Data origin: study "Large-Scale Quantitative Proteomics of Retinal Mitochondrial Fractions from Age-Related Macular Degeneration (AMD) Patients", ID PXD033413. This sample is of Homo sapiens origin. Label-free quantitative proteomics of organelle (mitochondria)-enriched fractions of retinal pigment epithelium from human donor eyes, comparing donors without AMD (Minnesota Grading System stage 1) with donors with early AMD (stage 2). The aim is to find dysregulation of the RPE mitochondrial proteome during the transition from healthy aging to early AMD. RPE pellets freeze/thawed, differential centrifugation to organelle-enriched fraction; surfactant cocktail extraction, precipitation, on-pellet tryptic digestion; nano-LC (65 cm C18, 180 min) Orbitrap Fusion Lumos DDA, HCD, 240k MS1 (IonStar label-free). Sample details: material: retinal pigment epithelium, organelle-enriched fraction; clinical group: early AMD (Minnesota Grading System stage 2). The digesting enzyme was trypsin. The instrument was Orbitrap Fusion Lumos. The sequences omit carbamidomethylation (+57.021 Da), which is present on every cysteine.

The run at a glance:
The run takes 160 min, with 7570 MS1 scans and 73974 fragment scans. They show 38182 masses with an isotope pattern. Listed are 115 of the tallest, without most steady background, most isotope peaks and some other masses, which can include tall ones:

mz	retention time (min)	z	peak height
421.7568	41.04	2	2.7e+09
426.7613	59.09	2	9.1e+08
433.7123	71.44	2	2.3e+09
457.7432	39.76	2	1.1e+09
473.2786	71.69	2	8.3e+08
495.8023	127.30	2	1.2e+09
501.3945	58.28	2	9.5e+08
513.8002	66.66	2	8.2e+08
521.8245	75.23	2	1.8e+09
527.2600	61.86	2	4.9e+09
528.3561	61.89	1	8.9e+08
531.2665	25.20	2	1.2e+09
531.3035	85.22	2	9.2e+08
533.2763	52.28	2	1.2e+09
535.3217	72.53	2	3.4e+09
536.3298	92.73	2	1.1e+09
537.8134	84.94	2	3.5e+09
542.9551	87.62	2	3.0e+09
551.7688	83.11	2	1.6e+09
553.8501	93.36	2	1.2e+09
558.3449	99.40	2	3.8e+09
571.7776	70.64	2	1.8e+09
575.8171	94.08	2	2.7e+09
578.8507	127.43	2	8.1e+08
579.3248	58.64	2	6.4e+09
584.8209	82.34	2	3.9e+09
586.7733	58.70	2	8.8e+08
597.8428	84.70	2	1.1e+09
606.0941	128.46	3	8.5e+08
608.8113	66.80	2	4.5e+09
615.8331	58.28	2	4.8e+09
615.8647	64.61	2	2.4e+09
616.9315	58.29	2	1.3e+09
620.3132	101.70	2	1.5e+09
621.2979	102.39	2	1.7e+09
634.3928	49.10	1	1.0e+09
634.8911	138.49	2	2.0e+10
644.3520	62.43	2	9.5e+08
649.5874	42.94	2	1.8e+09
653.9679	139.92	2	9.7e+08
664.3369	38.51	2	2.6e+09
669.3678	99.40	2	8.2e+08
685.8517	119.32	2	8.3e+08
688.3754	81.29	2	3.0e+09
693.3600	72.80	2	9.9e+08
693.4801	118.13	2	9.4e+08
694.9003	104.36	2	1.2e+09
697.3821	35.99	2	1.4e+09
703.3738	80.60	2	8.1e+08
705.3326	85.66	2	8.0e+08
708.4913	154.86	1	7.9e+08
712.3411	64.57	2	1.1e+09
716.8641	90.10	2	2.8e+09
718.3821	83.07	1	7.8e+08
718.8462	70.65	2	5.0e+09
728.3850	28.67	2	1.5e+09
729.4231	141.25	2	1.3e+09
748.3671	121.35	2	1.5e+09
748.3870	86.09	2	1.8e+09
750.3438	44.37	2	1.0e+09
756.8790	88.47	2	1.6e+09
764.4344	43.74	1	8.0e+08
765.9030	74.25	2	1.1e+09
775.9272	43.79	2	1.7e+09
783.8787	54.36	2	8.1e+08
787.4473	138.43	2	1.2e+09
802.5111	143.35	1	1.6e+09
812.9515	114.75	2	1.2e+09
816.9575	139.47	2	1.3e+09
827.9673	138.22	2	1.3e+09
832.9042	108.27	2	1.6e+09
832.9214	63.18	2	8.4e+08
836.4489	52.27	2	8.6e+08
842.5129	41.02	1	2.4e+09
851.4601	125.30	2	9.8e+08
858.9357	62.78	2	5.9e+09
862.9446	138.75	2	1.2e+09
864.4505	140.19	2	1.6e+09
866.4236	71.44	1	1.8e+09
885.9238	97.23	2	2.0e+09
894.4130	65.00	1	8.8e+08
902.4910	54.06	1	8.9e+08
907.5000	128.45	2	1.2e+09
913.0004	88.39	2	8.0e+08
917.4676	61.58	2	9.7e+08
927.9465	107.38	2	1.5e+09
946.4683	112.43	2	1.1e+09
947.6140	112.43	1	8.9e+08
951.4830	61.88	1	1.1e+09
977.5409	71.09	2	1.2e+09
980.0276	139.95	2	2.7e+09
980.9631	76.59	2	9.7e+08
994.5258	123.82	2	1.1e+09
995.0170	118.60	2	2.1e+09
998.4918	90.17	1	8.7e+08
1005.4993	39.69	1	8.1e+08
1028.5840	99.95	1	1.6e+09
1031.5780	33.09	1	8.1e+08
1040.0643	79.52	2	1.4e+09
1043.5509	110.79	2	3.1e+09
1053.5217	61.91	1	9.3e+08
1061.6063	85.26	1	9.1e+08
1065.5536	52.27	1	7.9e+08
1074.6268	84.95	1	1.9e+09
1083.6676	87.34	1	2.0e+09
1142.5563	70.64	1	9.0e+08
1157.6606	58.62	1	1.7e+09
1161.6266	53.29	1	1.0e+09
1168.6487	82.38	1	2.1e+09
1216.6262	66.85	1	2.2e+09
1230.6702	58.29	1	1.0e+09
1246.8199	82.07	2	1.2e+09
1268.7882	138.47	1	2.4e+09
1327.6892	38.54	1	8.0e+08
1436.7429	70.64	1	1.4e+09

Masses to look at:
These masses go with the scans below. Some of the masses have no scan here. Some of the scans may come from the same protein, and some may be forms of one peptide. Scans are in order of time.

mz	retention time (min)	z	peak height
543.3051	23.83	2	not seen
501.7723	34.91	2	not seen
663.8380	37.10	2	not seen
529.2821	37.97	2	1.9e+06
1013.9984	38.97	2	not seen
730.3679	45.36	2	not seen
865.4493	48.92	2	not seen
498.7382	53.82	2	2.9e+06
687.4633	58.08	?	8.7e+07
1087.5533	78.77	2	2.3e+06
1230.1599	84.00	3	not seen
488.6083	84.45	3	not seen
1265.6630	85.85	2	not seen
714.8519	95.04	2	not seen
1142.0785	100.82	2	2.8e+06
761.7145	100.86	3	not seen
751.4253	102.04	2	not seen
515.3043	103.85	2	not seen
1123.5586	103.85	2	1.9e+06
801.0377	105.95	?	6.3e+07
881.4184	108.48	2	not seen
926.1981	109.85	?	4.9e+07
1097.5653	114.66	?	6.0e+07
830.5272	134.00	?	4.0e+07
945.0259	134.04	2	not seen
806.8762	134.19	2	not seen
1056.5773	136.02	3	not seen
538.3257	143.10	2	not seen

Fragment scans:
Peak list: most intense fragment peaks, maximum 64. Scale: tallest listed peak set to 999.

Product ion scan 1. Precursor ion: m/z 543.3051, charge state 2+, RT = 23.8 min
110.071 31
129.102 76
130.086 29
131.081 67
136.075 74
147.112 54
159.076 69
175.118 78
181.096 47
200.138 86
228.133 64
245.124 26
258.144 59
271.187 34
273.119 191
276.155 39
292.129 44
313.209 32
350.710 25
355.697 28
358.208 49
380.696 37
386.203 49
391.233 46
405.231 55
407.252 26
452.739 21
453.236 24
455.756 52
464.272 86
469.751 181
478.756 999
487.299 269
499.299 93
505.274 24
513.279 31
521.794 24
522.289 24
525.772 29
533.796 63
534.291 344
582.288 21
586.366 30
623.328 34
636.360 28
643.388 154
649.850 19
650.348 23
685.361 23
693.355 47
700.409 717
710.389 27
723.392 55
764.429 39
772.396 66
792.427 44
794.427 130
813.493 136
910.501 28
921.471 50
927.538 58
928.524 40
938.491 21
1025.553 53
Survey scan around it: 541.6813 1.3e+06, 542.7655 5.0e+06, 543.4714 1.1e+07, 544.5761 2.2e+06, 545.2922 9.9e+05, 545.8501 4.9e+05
Best match: SANLGGVPSKR
Assignment confidence: very strong, 99%
Source protein: Thioredoxin reductase-like selenoprotein T (SELENOT, P62341)
Peak annotations: 131.08 a2; 159.08 b2; 175.12 y1; 200.14 int. NL-CO; 228.13 int. NL; 245.12 a3; 273.12 b3; 350.71 y7++; 358.21 a4; 386.20 b4; 407.25 y8++; 455.76 y9-NH3++; 464.27 y9++; 487.30 y4; 582.29 b7-NH3; 586.37 y5; 643.39 y6; 700.41 y7; 813.49 y8; 910.50 y9-NH3; 927.54 y9

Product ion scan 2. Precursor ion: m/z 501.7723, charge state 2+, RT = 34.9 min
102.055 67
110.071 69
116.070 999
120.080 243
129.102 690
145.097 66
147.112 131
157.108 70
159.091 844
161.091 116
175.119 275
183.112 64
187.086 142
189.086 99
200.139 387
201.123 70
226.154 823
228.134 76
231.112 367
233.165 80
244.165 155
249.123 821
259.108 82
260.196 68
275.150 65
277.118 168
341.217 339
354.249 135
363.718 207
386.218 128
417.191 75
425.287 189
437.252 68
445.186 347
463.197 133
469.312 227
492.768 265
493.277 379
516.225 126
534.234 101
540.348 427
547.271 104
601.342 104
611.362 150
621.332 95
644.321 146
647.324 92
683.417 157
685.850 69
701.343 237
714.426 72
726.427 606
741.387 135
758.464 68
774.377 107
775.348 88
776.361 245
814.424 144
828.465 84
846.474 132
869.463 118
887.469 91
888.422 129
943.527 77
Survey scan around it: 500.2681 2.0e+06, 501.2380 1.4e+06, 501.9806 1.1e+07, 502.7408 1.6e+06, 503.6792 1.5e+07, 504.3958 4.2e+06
Best match: EFWAKPKP
Assignment confidence: very strong, 99%
Source protein: HIG1 domain family member 1A, mitochondrial (HIGD1A, Q9Y241)
Peak annotations: 102.06 a1; 116.07 y1; 120.08 imm F; 159.09 imm W; 200.14 int. AK; 226.15 y2-H2O; 244.17 y2; 249.12 a2; 259.11 b2-H2O; 277.12 b2; 341.22 y3; 354.25 int. KPK; 363.72 y6++; 386.22 int. WAK; 425.29 int. AKPK; 437.25 y7++; 445.19 b3-H2O; 463.20 b3; 469.31 y4; 492.77 p-H2O++; 516.23 b4-H2O; 534.23 b4; 540.35 y5; 644.32 b5-H2O; 726.43 y6; 869.46 b7-H2O; 887.47 b7

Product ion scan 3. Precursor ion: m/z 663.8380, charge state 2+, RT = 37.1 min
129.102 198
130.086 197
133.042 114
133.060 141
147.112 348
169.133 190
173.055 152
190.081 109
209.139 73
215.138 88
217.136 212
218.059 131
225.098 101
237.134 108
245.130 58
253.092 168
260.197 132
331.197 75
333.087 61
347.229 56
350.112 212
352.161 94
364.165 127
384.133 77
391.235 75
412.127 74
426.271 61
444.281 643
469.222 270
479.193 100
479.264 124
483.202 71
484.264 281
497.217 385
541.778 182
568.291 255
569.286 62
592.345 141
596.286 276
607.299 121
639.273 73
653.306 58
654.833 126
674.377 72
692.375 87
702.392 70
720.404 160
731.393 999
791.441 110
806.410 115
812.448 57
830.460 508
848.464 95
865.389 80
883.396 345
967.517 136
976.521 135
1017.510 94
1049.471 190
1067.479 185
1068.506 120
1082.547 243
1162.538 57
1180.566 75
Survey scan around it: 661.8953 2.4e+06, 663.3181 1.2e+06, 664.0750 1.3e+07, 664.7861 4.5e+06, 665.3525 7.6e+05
Best match: LMDHVGTEPSIK
Assignment confidence: very strong, 99%
Source protein: Dolichyl-diphosphooligosaccharide--protein glycosyltransferase subunit 2 (RPN2, P04844)
Peak annotations: 129.10 y1-H2O; 130.09 y1-NH3; 147.11 y1; 209.14 int. HV-CO; 217.14 a2; 225.10 int. DH-CO; 237.13 int. HV; 245.13 b2; 253.09 int. DH; 260.20 y2; 347.23 y3; 352.16 int. DHV; 384.13 int. MDH; 426.27 y4-H2O; 444.28 y4; 469.22 a4; 483.20 int. MDHV; 484.26 y9++; 497.22 b4; 541.78 y10++; 568.29 a5; 596.29 b5; 607.30 y11++; 653.31 b6; 654.83 p-H2O++; 674.38 y6; 731.39 y7; 812.45 y8-H2O; 830.46 y8; 865.39 b8-H2O; 883.40 b8; 967.52 y9; 1049.47 b10-H2O; 1067.48 b10; 1082.55 y10; 1180.57 b11

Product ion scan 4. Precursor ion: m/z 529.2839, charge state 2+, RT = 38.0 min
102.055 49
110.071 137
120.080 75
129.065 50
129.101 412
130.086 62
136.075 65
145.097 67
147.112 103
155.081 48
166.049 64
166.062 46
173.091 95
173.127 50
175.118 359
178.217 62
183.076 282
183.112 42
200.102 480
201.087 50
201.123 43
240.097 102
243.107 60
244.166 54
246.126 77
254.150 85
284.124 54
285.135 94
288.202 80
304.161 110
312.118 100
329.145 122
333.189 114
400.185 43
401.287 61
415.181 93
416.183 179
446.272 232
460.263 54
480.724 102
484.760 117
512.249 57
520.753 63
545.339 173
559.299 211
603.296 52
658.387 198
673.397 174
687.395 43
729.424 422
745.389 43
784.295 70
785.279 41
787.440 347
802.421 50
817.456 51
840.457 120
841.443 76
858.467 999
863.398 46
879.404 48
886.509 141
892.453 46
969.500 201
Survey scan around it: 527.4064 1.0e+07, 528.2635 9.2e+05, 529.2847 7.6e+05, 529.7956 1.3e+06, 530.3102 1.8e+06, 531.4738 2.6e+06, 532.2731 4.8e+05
Best match: AQEAEQLLR
Assignment confidence: very strong, 99%
Source protein: Laminin subunit beta-2 (LAMB2, P55268)
Peak annotations: 102.06 imm E; 173.09 int. EA-CO; 175.12 y1; 183.08 b2-NH3; 200.10 b2; 201.09 int. EA; 288.20 y2; 312.12 b3-NH3; 329.15 b3; 400.19 b4; 401.29 y3; 484.76 y8-H2O++; 658.39 y5; 729.42 y6; 840.46 y7-H2O; 841.44 y7-NH3; 858.47 y7; 969.50 y8-NH3

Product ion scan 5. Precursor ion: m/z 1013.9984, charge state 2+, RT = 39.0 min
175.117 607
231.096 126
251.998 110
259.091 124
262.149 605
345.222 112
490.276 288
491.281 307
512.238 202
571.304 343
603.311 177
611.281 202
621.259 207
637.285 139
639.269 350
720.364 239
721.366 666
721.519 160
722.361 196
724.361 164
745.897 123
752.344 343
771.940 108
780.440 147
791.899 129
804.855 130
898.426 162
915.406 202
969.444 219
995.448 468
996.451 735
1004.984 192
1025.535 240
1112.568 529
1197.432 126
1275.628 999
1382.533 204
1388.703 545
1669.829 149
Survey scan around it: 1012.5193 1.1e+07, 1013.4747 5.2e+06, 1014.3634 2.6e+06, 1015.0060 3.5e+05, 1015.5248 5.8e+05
Best match: EEVSGHLYSGSTGHQIGLR
Assignment confidence: very strong, 99%
Source protein: Protein FAM234A (FAM234A, Q9H0X4)
Peak annotations: 175.12 y1; 231.10 a2; 259.09 b2; 345.22 y3; 621.26 b6-H2O; 639.27 b6; 752.34 b7; 780.44 y7; 791.90 y15++; 915.41 b8; 1004.98 p-H2O++; 1025.54 y10; 1112.57 y11; 1275.63 y12; 1388.70 y13; 1669.83 y16

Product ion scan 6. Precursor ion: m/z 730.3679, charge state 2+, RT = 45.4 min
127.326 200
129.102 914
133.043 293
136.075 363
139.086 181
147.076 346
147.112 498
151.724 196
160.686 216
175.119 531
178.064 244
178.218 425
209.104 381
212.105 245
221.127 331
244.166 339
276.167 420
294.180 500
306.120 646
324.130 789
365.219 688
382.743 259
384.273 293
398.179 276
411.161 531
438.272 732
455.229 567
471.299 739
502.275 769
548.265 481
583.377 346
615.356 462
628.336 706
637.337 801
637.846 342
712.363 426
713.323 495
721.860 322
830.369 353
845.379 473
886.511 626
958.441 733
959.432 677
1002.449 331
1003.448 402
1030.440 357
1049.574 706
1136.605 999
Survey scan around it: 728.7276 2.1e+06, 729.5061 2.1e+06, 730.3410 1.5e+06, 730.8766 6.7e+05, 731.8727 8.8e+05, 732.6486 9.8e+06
Best match: GEHSYTGIIHAFK
Assignment confidence: very strong, 99%
Source protein: Solute carrier family 25 member 16 (SLC25A16, P16260)
Peak annotations: 129.10 y1-H2O; 136.08 imm Y; 147.11 y1; 209.10 int. HA; 294.18 y2; 306.12 b3-H2O; 324.13 b3; 365.22 y3; 411.16 b4; 502.28 y4; 548.27 b10++; 615.36 y5; 628.34 y11-H2O++; 637.34 y11++; 721.86 p-NH3++; 845.38 b8; 886.51 y8; 1049.57 y9; 1136.61 y10

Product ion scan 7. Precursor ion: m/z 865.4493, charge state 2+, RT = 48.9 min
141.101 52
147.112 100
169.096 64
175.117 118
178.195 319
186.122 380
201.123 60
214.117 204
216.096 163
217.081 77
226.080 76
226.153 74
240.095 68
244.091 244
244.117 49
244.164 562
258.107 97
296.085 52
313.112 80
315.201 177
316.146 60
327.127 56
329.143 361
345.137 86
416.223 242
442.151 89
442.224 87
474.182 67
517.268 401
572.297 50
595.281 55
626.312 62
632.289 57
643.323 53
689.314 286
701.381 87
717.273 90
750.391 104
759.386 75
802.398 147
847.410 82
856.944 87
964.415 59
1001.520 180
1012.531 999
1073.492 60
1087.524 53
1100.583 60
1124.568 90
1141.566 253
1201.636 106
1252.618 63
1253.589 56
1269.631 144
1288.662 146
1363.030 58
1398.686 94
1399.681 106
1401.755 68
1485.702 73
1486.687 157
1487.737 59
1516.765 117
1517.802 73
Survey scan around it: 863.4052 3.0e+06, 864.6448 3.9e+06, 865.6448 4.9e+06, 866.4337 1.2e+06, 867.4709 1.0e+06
Best match: NVDLSTVDKDQSIAPK
Assignment confidence: very strong, 99%
Source protein: Dolichyl-diphosphooligosaccharide--protein glycosyltransferase subunit 2 (RPN2, P04844)
Peak annotations: 147.11 y1; 186.12 a2; 214.12 b2; 226.15 y2-H2O; 244.16 y2; 315.20 y3; 316.15 int. DLS; 329.14 b3; 442.22 b4; 701.38 y13++; 856.94 p-NH3++; 1001.52 y9; 1087.52 b10; 1100.58 y10; 1201.64 y11; 1288.66 y12; 1401.76 y13; 1516.77 y14

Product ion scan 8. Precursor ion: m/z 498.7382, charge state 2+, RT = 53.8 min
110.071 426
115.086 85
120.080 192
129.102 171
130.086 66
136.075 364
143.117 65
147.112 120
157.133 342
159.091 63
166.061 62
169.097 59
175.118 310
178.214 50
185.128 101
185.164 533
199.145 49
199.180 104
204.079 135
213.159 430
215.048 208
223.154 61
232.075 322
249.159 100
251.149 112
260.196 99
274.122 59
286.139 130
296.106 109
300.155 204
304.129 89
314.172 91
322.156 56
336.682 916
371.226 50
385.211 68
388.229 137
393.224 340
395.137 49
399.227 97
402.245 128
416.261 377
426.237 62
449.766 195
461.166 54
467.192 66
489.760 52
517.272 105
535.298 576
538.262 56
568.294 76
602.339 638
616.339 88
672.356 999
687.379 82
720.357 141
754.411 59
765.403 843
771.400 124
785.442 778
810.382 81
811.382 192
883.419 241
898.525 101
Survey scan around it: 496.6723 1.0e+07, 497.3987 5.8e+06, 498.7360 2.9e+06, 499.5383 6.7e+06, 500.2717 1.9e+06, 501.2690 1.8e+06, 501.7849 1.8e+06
Best match: ACYWGAIR
Assignment confidence: very strong, 98%
Source protein: Type 2 phosphatidylinositol 4,5-bisphosphate 4-phosphatase (PIP4P2, Q8N4L2)
Peak annotations: 136.08 imm Y; 159.09 imm W; 175.12 y1; 204.08 a2; 232.08 b2; 395.14 b3; 416.26 y4; 602.34 y5; 765.40 y6

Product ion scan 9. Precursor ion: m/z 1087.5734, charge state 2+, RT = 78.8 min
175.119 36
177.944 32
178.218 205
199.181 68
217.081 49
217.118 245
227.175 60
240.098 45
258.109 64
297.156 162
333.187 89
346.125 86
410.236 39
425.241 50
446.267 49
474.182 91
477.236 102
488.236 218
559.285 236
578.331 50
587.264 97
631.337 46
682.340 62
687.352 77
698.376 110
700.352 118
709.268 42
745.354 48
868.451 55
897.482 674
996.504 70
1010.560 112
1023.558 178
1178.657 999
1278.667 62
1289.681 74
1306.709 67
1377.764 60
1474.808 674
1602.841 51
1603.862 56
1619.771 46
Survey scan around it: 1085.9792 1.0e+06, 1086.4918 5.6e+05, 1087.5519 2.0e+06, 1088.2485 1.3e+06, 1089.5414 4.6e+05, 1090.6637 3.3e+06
Best match: LISEEQPAQPALPIQPEGTR
Assignment confidence: very strong, 99%
Source protein: Type 2 phosphatidylinositol 4,5-bisphosphate 4-phosphatase (PIP4P2, Q8N4L2)
Peak annotations: 175.12 y1; 199.18 a2; 217.08 int. SE; 227.18 b2; 240.10 int. EQ-H2O; 258.11 int. EQ; 297.16 int. QPA; 333.19 y3; 346.13 int. SEE; 425.24 b4-H2O; 474.18 int. SEEQ; 559.29 y5; 578.33 int. PAQPAL; 682.34 b6-H2O; 687.35 y6; 700.35 b6; 868.45 b8; 897.48 y8; 996.50 b9; 1010.56 y9; 1178.66 y11; 1289.68 y12-NH3; 1306.71 y12; 1377.76 y13; 1474.81 y14; 1602.84 y15

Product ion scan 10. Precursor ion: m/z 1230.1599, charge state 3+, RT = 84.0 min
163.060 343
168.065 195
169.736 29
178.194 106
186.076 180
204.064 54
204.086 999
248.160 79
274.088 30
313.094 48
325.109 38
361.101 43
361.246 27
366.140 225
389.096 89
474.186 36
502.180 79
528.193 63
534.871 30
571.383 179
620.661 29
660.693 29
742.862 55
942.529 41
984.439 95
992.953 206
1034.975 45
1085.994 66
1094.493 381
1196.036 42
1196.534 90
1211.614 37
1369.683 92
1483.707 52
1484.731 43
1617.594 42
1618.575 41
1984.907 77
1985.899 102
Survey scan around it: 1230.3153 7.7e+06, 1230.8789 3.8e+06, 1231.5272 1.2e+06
Best match: not identified

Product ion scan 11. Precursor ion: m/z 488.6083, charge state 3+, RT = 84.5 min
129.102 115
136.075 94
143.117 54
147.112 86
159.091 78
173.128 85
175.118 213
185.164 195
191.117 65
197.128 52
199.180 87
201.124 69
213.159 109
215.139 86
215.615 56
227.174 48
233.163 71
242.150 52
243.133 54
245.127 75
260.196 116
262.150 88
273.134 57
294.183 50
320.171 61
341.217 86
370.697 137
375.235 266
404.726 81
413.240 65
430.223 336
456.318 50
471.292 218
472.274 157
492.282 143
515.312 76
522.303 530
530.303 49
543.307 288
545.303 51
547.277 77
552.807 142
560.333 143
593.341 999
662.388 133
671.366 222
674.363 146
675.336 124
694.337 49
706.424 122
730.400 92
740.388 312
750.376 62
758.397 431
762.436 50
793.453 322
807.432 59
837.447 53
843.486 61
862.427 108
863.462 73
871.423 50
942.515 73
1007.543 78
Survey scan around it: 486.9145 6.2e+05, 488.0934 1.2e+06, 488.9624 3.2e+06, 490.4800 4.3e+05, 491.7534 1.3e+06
Best match: RLCLQSIAFISR
Assignment confidence: very strong, 99%
Source protein: Transmembrane protein 33 (TMEM33, P57088)
Peak annotations: 173.13 int. SI-CO; 175.12 y1; 201.12 int. SI; 215.62 b3++; 242.15 int. LQ; 245.13 y2-NH3; 262.15 y2; 370.70 b6-H2O++; 375.24 y3; 430.22 b3; 515.31 a4; 522.30 y4; 543.31 b4; 545.30 b9++; 593.34 y5; 671.37 b5; 706.42 y6; 730.40 a6; 740.39 b6-H2O; 758.40 b6; 793.45 y7; 942.52 b8

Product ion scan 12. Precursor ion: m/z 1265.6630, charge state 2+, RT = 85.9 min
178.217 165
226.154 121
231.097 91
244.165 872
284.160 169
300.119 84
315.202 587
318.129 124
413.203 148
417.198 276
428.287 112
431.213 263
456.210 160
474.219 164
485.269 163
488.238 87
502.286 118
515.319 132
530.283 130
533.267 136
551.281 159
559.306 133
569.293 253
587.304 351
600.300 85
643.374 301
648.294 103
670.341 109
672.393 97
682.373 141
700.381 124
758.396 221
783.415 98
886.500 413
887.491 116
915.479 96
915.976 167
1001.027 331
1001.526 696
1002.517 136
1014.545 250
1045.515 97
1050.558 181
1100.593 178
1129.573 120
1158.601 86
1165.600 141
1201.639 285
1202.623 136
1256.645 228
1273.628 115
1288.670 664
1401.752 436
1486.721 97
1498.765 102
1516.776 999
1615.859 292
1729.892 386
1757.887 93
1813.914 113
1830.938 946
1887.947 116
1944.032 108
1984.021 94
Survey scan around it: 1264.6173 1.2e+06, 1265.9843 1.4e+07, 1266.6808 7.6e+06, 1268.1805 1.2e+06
Relative to scan 7, the neutral mass is about 800.43 Da heavier. The peaks in common include that scan's y2, y3, y9, y10, y11, y12, y13 and y14. Shifted by that mass: that scan's b2 to 1014.55 (b10 here), b3 to 1129.57 (b11 here), b10 to 1887.95 (b18 here).
Best match: ISTEVGITNVDLSTVDKDQSIAPK
Assignment confidence: very strong, 99%
Source protein: Dolichyl-diphosphooligosaccharide--protein glycosyltransferase subunit 2 (RPN2, P04844)
Peak annotations: 226.15 y2-H2O; 231.10 int. TE; 244.17 y2; 284.16 b3-H2O; 300.12 int. STE-H2O; 315.20 y3; 318.13 int. STE; 413.20 b4-H2O; 417.20 int. STEV; 428.29 y4; 431.21 b4; 502.29 a5; 515.32 y5; 530.28 b5; 559.31 a6; 569.29 b6-H2O; 587.30 b6; 643.37 y6; 672.39 a7; 682.37 b7-H2O; 700.38 b7; 758.40 y7; 783.42 b8-H2O; 886.50 y8; 915.48 b9; 915.98 y17++; 1001.03 y19++; 1001.53 y9; 1014.55 b10; 1050.56 y20++; 1100.59 y10; 1129.57 b11; 1165.60 y22++; 1201.64 y11; 1256.65 p-H2O++; 1288.67 y12; 1401.75 y13; 1498.77 y14-H2O; 1516.78 y14; 1615.86 y15; 1729.89 y16; 1813.91 y17-NH3; 1830.94 y17; 1887.95 b18; 1944.03 y18; 1984.02 y19-NH3

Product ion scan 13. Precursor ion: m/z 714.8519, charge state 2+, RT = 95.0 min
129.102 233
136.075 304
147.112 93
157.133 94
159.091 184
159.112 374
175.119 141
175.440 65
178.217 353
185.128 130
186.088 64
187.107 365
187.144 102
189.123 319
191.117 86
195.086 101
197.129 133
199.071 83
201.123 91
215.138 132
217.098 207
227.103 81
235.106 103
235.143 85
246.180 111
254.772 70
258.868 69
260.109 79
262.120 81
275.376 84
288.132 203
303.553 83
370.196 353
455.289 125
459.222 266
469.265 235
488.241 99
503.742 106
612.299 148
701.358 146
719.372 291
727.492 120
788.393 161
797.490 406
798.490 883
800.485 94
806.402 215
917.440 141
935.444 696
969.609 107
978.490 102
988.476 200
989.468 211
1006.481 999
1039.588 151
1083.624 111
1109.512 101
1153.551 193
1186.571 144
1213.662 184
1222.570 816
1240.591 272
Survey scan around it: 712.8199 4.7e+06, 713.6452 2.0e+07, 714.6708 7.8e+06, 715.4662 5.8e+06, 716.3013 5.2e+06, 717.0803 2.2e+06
Best match: KNFESLSEAFSVA
Assignment confidence: very strong, 99%
Source protein: Dolichyl-diphosphooligosaccharide--protein glycosyltransferase subunit 2 (RPN2, P04844)
Peak annotations: 159.11 int. SV-CO; 187.11 int. SV; 189.12 y2; 201.12 int. SL; 217.10 int. FS-H2O; 235.11 int. FS; 262.12 int. NF; 459.22 b8-H2O++; 503.74 b9++; 701.36 b6-H2O; 719.37 b6; 788.39 b7-H2O; 806.40 b7; 917.44 b8-H2O; 935.44 b8; 978.49 a9; 988.48 b9-H2O; 989.47 b9-NH3; 1006.48 b9; 1153.55 b10; 1186.57 y11; 1222.57 b11-H2O; 1240.59 b11

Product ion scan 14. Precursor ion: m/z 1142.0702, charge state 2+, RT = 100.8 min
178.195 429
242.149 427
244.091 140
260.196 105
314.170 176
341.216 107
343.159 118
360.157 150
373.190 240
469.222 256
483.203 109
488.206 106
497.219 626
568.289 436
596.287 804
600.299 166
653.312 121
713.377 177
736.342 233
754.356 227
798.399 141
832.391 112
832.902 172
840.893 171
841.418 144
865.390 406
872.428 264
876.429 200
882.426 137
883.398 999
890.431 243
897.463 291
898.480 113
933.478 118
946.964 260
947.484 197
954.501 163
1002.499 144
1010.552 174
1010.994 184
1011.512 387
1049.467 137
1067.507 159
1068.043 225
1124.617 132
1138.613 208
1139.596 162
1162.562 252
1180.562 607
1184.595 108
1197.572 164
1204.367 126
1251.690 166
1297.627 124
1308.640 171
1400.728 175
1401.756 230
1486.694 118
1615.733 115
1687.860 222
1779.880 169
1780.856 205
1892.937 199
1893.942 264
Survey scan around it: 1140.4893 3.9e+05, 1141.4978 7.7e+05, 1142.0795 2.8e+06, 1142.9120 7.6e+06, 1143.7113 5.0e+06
Compared with scan 3, this peptide measures about 956.46 Da heavier. Shared peaks include scan 3's b4, b5, b6, b8 and b11. Shifted by that mass: that scan's y4 to 1400.73 (y12 here), y7 to 1687.86 (y15 here).
Best match: LMDHVGTEPSIKEDQVIQLM
Assignment confidence: very strong, 99%
Source protein: Dolichyl-diphosphooligosaccharide--protein glycosyltransferase subunit 2 (RPN2, P04844)
Peak annotations: 242.15 int. IQ; 244.09 int. DQ; 341.22 int. QVI; 343.16 int. DQV; 360.16 b3; 373.19 y3-H2O; 469.22 a4; 483.20 int. MDHV; 497.22 b4; 568.29 a5; 596.29 b5; 653.31 b6; 736.34 b7-H2O; 754.36 b7; 832.39 b15-NH3++; 840.89 b15++; 865.39 b8-H2O; 883.40 b8; 890.43 b16++; 946.96 b17++; 1002.50 b18-NH3++; 1010.99 b18++; 1011.51 y18-NH3++; 1049.47 b10-H2O; 1162.56 b11-H2O; 1180.56 b11; 1308.64 b12; 1400.73 y12; 1687.86 y15; 1779.88 b16; 1892.94 b17; 1893.94 b17 M+1

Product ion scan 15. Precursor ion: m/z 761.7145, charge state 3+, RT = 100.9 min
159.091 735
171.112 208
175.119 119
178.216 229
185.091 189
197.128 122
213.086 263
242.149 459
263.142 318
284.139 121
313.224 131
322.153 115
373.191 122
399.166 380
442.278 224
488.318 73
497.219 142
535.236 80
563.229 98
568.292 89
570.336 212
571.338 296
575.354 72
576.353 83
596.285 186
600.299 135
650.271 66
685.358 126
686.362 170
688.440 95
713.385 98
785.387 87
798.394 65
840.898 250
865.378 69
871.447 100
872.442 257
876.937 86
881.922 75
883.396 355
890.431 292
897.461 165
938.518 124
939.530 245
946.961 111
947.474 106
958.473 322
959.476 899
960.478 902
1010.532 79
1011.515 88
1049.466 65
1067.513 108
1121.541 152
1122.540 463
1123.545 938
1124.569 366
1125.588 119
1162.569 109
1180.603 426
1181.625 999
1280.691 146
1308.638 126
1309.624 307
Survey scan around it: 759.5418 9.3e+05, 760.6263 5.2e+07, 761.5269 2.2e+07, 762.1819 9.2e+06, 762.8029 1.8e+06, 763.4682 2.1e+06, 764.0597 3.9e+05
Same neutral mass as scan 14, at another charge and at about the same time. The peaks in common include scan 14's b4, b5, b8, b15++ and b16++.
Best match: LMDHVGTEPSIKEDQVIQLM
Assignment confidence: strong, 90%
Source protein: Dolichyl-diphosphooligosaccharide--protein glycosyltransferase subunit 2 (RPN2, P04844)
Peak annotations: 263.14 y2; 373.19 y3-H2O; 497.22 b4; 568.29 a5; 596.29 b5; 840.90 b15++; 865.38 b8-H2O; 881.92 b16-NH3++; 883.40 b8; 890.43 b16++; 1049.47 b10-H2O

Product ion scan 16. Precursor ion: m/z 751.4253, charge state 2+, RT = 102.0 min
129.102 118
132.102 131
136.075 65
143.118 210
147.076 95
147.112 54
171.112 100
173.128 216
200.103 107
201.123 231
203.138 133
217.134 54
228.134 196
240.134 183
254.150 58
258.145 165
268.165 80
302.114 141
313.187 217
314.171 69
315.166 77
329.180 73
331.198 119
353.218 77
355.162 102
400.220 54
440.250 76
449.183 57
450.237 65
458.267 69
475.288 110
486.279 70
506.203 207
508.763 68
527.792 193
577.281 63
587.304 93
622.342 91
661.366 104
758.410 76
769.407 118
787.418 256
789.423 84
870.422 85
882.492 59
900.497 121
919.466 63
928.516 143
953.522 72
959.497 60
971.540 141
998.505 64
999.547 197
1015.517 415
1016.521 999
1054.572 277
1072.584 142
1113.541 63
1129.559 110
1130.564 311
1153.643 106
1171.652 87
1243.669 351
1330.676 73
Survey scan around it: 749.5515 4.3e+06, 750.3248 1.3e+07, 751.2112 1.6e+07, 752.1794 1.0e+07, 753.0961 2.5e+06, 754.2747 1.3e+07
Best match: LSKEETVLATVQAL
Assignment confidence: very strong, 99%
Source protein: Dolichyl-diphosphooligosaccharide--protein glycosyltransferase subunit 2 (RPN2, P04844)
Peak annotations: 132.10 y1; 173.13 a2; 201.12 b2; 203.14 y2; 313.19 y3-H2O; 314.17 y3-NH3; 329.18 int. TVQ; 331.20 y3; 400.22 int. ATVQ; 440.25 b4-H2O; 486.28 b9++; 527.79 b10-H2O++; 587.30 b5; 769.41 b7-H2O; 787.42 b7; 882.49 b8-H2O; 900.50 b8; 953.52 b9-H2O; 971.54 b9; 1054.57 b10-H2O; 1072.58 b10; 1153.64 b11-H2O; 1171.65 b11

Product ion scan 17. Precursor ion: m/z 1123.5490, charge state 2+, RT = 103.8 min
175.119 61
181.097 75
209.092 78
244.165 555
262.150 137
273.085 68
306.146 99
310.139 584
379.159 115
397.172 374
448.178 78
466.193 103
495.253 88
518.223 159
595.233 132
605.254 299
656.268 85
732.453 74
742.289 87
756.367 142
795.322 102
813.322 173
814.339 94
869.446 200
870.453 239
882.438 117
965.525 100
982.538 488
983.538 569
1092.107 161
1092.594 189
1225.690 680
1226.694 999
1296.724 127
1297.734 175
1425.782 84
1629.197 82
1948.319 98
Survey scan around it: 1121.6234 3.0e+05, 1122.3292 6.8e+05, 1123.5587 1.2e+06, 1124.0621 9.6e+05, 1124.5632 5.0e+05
Best match: [Gln->pyro-Glu]-QPPPDSSEEAPPATQNFIIPK
Assignment confidence: strong, 90%
Source protein: Serine/threonine-protein phosphatase 2A activator (PTPA, Q15257)
Peak annotations: 181.10 a2; 209.09 b2; 244.17 y2; 306.15 b3; 310.14 int. PPD; 397.17 int. PPDS; 495.25 int. PPATQ; 518.22 b5; 605.25 b6; 1225.69 y11; 1226.69 y11 M+1; 1296.72 y12; 1297.73 y12 M+1; 1425.78 y13

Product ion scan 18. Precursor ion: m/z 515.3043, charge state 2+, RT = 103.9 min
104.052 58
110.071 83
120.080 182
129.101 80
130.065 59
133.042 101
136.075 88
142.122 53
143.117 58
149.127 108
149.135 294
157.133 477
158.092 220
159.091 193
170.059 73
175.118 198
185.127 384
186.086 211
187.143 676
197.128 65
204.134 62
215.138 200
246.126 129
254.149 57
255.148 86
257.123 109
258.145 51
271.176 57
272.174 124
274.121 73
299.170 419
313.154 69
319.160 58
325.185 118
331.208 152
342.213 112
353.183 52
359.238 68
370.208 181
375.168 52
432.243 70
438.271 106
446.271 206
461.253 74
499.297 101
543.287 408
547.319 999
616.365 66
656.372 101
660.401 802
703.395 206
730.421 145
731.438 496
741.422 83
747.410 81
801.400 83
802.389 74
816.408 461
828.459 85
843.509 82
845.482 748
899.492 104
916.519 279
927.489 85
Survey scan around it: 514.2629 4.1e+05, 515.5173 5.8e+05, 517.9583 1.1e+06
Best match: LANALTSALR
Assignment confidence: very strong, 99%
Source protein: Transmembrane protein 33 (TMEM33, P57088)
Peak annotations: 157.13 a2; 158.09 y1-NH3; 175.12 y1; 185.13 b2; 186.09 int. AN; 187.14 int. LT-CO; 197.13 int. LT-H2O; 215.14 int. LT; 257.12 int. ANA; 271.18 a3; 299.17 b3; 342.21 y3-NH3; 353.18 b4-NH3; 359.24 y3; 370.21 b4; 446.27 y4; 547.32 y5; 660.40 y6; 731.44 y7; 828.46 y8-NH3; 845.48 y8; 899.49 y9-NH3; 916.52 y9

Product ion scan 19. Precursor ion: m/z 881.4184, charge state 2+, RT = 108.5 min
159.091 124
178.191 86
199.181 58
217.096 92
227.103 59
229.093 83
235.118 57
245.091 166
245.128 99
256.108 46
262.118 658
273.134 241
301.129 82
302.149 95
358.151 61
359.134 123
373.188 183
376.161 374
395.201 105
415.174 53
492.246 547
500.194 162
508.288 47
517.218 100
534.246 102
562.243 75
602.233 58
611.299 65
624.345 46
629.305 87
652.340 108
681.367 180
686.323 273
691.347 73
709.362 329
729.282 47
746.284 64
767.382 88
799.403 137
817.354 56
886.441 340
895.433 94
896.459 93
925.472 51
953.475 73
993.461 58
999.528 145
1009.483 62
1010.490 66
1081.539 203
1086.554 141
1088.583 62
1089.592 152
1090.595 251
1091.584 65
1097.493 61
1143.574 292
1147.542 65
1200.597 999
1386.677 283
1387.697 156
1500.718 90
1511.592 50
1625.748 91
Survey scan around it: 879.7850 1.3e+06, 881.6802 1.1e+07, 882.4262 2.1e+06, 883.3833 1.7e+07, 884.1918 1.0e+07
Best match: FNNWGGSLSLGHPFGAT
Assignment confidence: very strong, 99%
Source protein: Trifunctional enzyme subunit beta, mitochondrial (HADHB, P55084)
Peak annotations: 159.09 imm W; 229.09 int. NN; 235.12 int. HP; 245.09 b2-NH3; 245.13 int. PF; 262.12 b2; 273.13 int. NW-CO; 301.13 int. NW; 302.15 int. PFG; 358.15 b3-H2O; 359.13 b3-NH3; 373.19 int. PFGA; 376.16 b3; 395.20 int. SLGH; 415.17 int. NNW; 492.25 y5; 534.25 a4; 562.24 b4; 602.23 b5-NH3; 611.30 y6-H2O; 629.31 y6; 686.32 y7; 746.28 b7-NH3; 799.40 y8; 886.44 y9; 999.53 y10; 1086.55 y11; 1143.57 y12; 1200.60 y13; 1386.68 y14; 1500.72 y15; 1625.75 b16-NH3

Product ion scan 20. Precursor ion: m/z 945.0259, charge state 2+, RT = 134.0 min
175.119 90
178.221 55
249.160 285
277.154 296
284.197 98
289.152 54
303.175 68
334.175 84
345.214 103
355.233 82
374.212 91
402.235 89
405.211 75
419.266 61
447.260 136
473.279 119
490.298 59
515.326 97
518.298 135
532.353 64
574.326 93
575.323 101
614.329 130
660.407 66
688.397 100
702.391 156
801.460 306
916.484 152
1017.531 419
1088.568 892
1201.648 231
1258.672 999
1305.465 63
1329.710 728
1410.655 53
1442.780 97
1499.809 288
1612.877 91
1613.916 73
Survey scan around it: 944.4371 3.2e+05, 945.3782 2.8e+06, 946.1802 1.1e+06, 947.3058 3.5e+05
Best match: LYIGLAGLATDVQTVAQR
Assignment confidence: very strong, 99%
Source protein: Proteasome subunit beta type-3 (PSMB3, P49720)
Peak annotations: 175.12 y1; 249.16 a2; 277.15 b2; 284.20 int. IGL; 303.18 y2; 334.18 int. YIG; 355.23 int. IGLA; 374.21 y3; 419.27 a4; 447.26 b4; 473.28 y4; 574.33 y5; 660.41 a7; 688.40 b7; 702.39 y6; 801.46 y7; 916.48 y8; 1017.53 y9; 1088.57 y10; 1201.65 y11; 1258.67 y12; 1329.71 y13; 1442.78 y14; 1499.81 y15; 1612.88 y16

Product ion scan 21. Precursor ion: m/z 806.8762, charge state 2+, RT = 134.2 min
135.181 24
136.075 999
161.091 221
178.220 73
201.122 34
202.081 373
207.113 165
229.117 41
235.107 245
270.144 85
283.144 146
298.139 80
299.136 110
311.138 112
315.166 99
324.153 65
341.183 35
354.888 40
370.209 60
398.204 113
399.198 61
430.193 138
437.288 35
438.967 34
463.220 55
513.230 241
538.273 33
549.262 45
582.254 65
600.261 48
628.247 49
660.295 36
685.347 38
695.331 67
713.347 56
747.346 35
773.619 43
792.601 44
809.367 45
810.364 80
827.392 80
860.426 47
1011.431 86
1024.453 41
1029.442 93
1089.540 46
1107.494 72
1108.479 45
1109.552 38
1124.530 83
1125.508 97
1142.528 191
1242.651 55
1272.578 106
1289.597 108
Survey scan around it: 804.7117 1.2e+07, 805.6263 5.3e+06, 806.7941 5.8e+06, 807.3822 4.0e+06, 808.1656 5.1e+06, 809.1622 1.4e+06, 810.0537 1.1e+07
Best match: SNLDPSNVDSLFYAA
Assignment confidence: very strong, 98%
Source protein: Dolichyl-diphosphooligosaccharide--protein glycosyltransferase subunit 2 (RPN2, P04844)
Peak annotations: 136.08 imm Y; 161.09 y2; 201.12 int. SL; 202.08 b2; 207.11 int. YA-CO; 229.12 int. LD; 235.11 int. YA; 283.14 int. FY-CO; 298.14 b3-NH3; 299.14 int. PSN; 311.14 int. FY; 315.17 b3; 324.15 y3; 398.20 int. PSNV; 430.19 b4; 463.22 int. DSLF; 513.23 int. PSNVD; 600.26 int. PSNVDS; 809.37 b8-H2O; 810.36 b8-NH3; 827.39 b8; 1011.43 b10-H2O; 1029.44 b10; 1124.53 b11-H2O; 1125.51 b11-NH3; 1142.53 b11; 1272.58 b12-NH3; 1289.60 b12

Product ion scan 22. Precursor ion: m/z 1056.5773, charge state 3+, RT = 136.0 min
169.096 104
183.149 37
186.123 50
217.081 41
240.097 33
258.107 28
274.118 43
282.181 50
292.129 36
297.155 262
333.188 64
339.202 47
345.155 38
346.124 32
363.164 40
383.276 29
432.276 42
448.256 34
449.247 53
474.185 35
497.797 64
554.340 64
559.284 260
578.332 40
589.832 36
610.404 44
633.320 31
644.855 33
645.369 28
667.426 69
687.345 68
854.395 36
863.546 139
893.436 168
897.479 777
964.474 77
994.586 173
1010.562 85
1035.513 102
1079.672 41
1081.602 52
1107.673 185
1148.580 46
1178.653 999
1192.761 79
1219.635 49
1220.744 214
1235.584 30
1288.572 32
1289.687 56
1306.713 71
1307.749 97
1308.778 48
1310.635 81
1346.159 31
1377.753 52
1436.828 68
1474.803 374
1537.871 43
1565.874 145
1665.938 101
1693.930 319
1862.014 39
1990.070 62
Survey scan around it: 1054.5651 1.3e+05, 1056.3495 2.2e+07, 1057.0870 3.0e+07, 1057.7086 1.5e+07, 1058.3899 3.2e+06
Against scan 9, the neutral mass is about 993.58 Da heavier. Recurring here: that scan's y5, y6, y8, y9, y11, y12, y13 and y14. Moved by the same mass: scan 9's b6 to 1693.93 (b15 here), b8 to 1862.01 (b17 here), b9 to 1990.07 (b18 here).
Best match: RIINLGPVMLISEEQPAQPALPIQPEGTR
Assignment confidence: very strong, 99%
Source protein: Type 2 phosphatidylinositol 4,5-bisphosphate 4-phosphatase (PIP4P2, Q8N4L2)
Peak annotations: 169.10 int. PA; 217.08 int. SE; 240.10 int. EQ-H2O; 258.11 int. EQ; 282.18 int. PAL; 297.16 int. QPA; 333.19 y3; 339.20 int. PIQ; 346.12 int. SEE; 383.28 b3; 432.28 b8++; 449.25 y8++; 474.19 int. SEEQ; 497.80 b9++; 554.34 b10++; 559.28 y5; 578.33 int. PAQPAL; 589.83 y11++; 610.40 b5; 644.86 y12-H2O++; 667.43 b6; 687.35 y6; 863.55 b8; 897.48 y8; 994.59 b9; 1010.56 y9; 1079.67 a10; 1081.60 y10; 1107.67 b10; 1178.65 y11; 1289.69 y12-NH3; 1306.71 y12; 1377.75 y13; 1436.83 b13; 1474.80 y14; 1537.87 a14; 1565.87 b14; 1665.94 a15; 1693.93 b15; 1862.01 b17; 1990.07 b18

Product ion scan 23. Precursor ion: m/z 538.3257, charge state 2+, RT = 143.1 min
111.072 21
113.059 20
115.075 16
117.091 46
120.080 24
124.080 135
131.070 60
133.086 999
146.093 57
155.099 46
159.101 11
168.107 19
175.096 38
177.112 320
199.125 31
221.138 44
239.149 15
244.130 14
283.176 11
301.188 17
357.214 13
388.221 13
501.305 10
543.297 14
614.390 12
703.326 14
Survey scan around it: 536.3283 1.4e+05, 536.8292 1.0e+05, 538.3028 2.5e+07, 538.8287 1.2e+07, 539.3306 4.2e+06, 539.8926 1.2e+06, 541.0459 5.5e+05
Best match: DKITTRTLK
Assignment confidence: strong, 85%
Source protein: Proteasome subunit beta type-3 (PSMB3, P49720)
Peak annotations: 244.13 b2; 301.19 y5-NH3++; 357.21 b3

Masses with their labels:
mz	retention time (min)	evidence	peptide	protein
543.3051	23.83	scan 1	SANLGGVPSKR	SELENOT
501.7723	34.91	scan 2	EFWAKPKP	HIGD1A
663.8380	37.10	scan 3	LMDHVGTEPSIK	RPN2
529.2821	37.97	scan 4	AQEAEQLLR	LAMB2
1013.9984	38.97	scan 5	EEVSGHLYSGSTGHQIGLR	FAM234A
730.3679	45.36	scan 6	GEHSYTGIIHAFK	SLC25A16
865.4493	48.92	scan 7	NVDLSTVDKDQSIAPK	RPN2
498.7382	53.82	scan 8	ACYWGAIR	PIP4P2
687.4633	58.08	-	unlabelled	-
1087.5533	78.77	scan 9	LISEEQPAQPALPIQPEGTR	PIP4P2
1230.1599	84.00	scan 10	unlabelled	-
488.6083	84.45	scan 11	RLCLQSIAFISR	TMEM33
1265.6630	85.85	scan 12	ISTEVGITNVDLSTVDKDQSIAPK	RPN2
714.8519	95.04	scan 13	KNFESLSEAFSVA	RPN2
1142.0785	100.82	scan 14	LMDHVGTEPSIKEDQVIQLM	RPN2
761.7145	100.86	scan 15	LMDHVGTEPSIKEDQVIQLM	RPN2
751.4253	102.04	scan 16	LSKEETVLATVQAL	RPN2
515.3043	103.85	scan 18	LANALTSALR	TMEM33
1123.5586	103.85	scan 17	[Gln->pyro-Glu]-QPPPDSSEEAPPATQNFIIPK	PTPA
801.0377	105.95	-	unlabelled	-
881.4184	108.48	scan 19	FNNWGGSLSLGHPFGAT	HADHB
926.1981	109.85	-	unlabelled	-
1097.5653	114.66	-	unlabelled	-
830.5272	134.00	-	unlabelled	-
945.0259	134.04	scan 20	LYIGLAGLATDVQTVAQR	PSMB3
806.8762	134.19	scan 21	SNLDPSNVDSLFYAA	RPN2
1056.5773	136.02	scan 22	RIINLGPVMLISEEQPAQPALPIQPEGTR	PIP4P2
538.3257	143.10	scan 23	DKITTRTLK	PSMB3

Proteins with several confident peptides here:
- Scans 3, 7, 12, 13, 14, 15, 16 and 21: 7 peptides of Dolichyl-diphosphooligosaccharide--protein glycosyltransferase subunit 2 (RPN2, P04844). These scans cover residues 77-91, 152-165, 218-237, 244-256 and 369-392 of its 631 residues.
- Scans 8, 9 and 22: 3 peptides of Type 2 phosphatidylinositol 4,5-bisphosphate 4-phosphatase (PIP4P2, Q8N4L2). These scans cover residues 123-151 and 241-248 of its 257 residues.
- Scans 11 and 18: 2 peptides of Transmembrane protein 33 (TMEM33, P57088). These scans cover residues 60-69 and 230-241 of its 247 residues.
- Scans 20 and 23: 2 peptides of Proteasome subunit beta type-3 (PSMB3, P49720). These scans cover residues 49-66 and 193-201 of its 205 residues.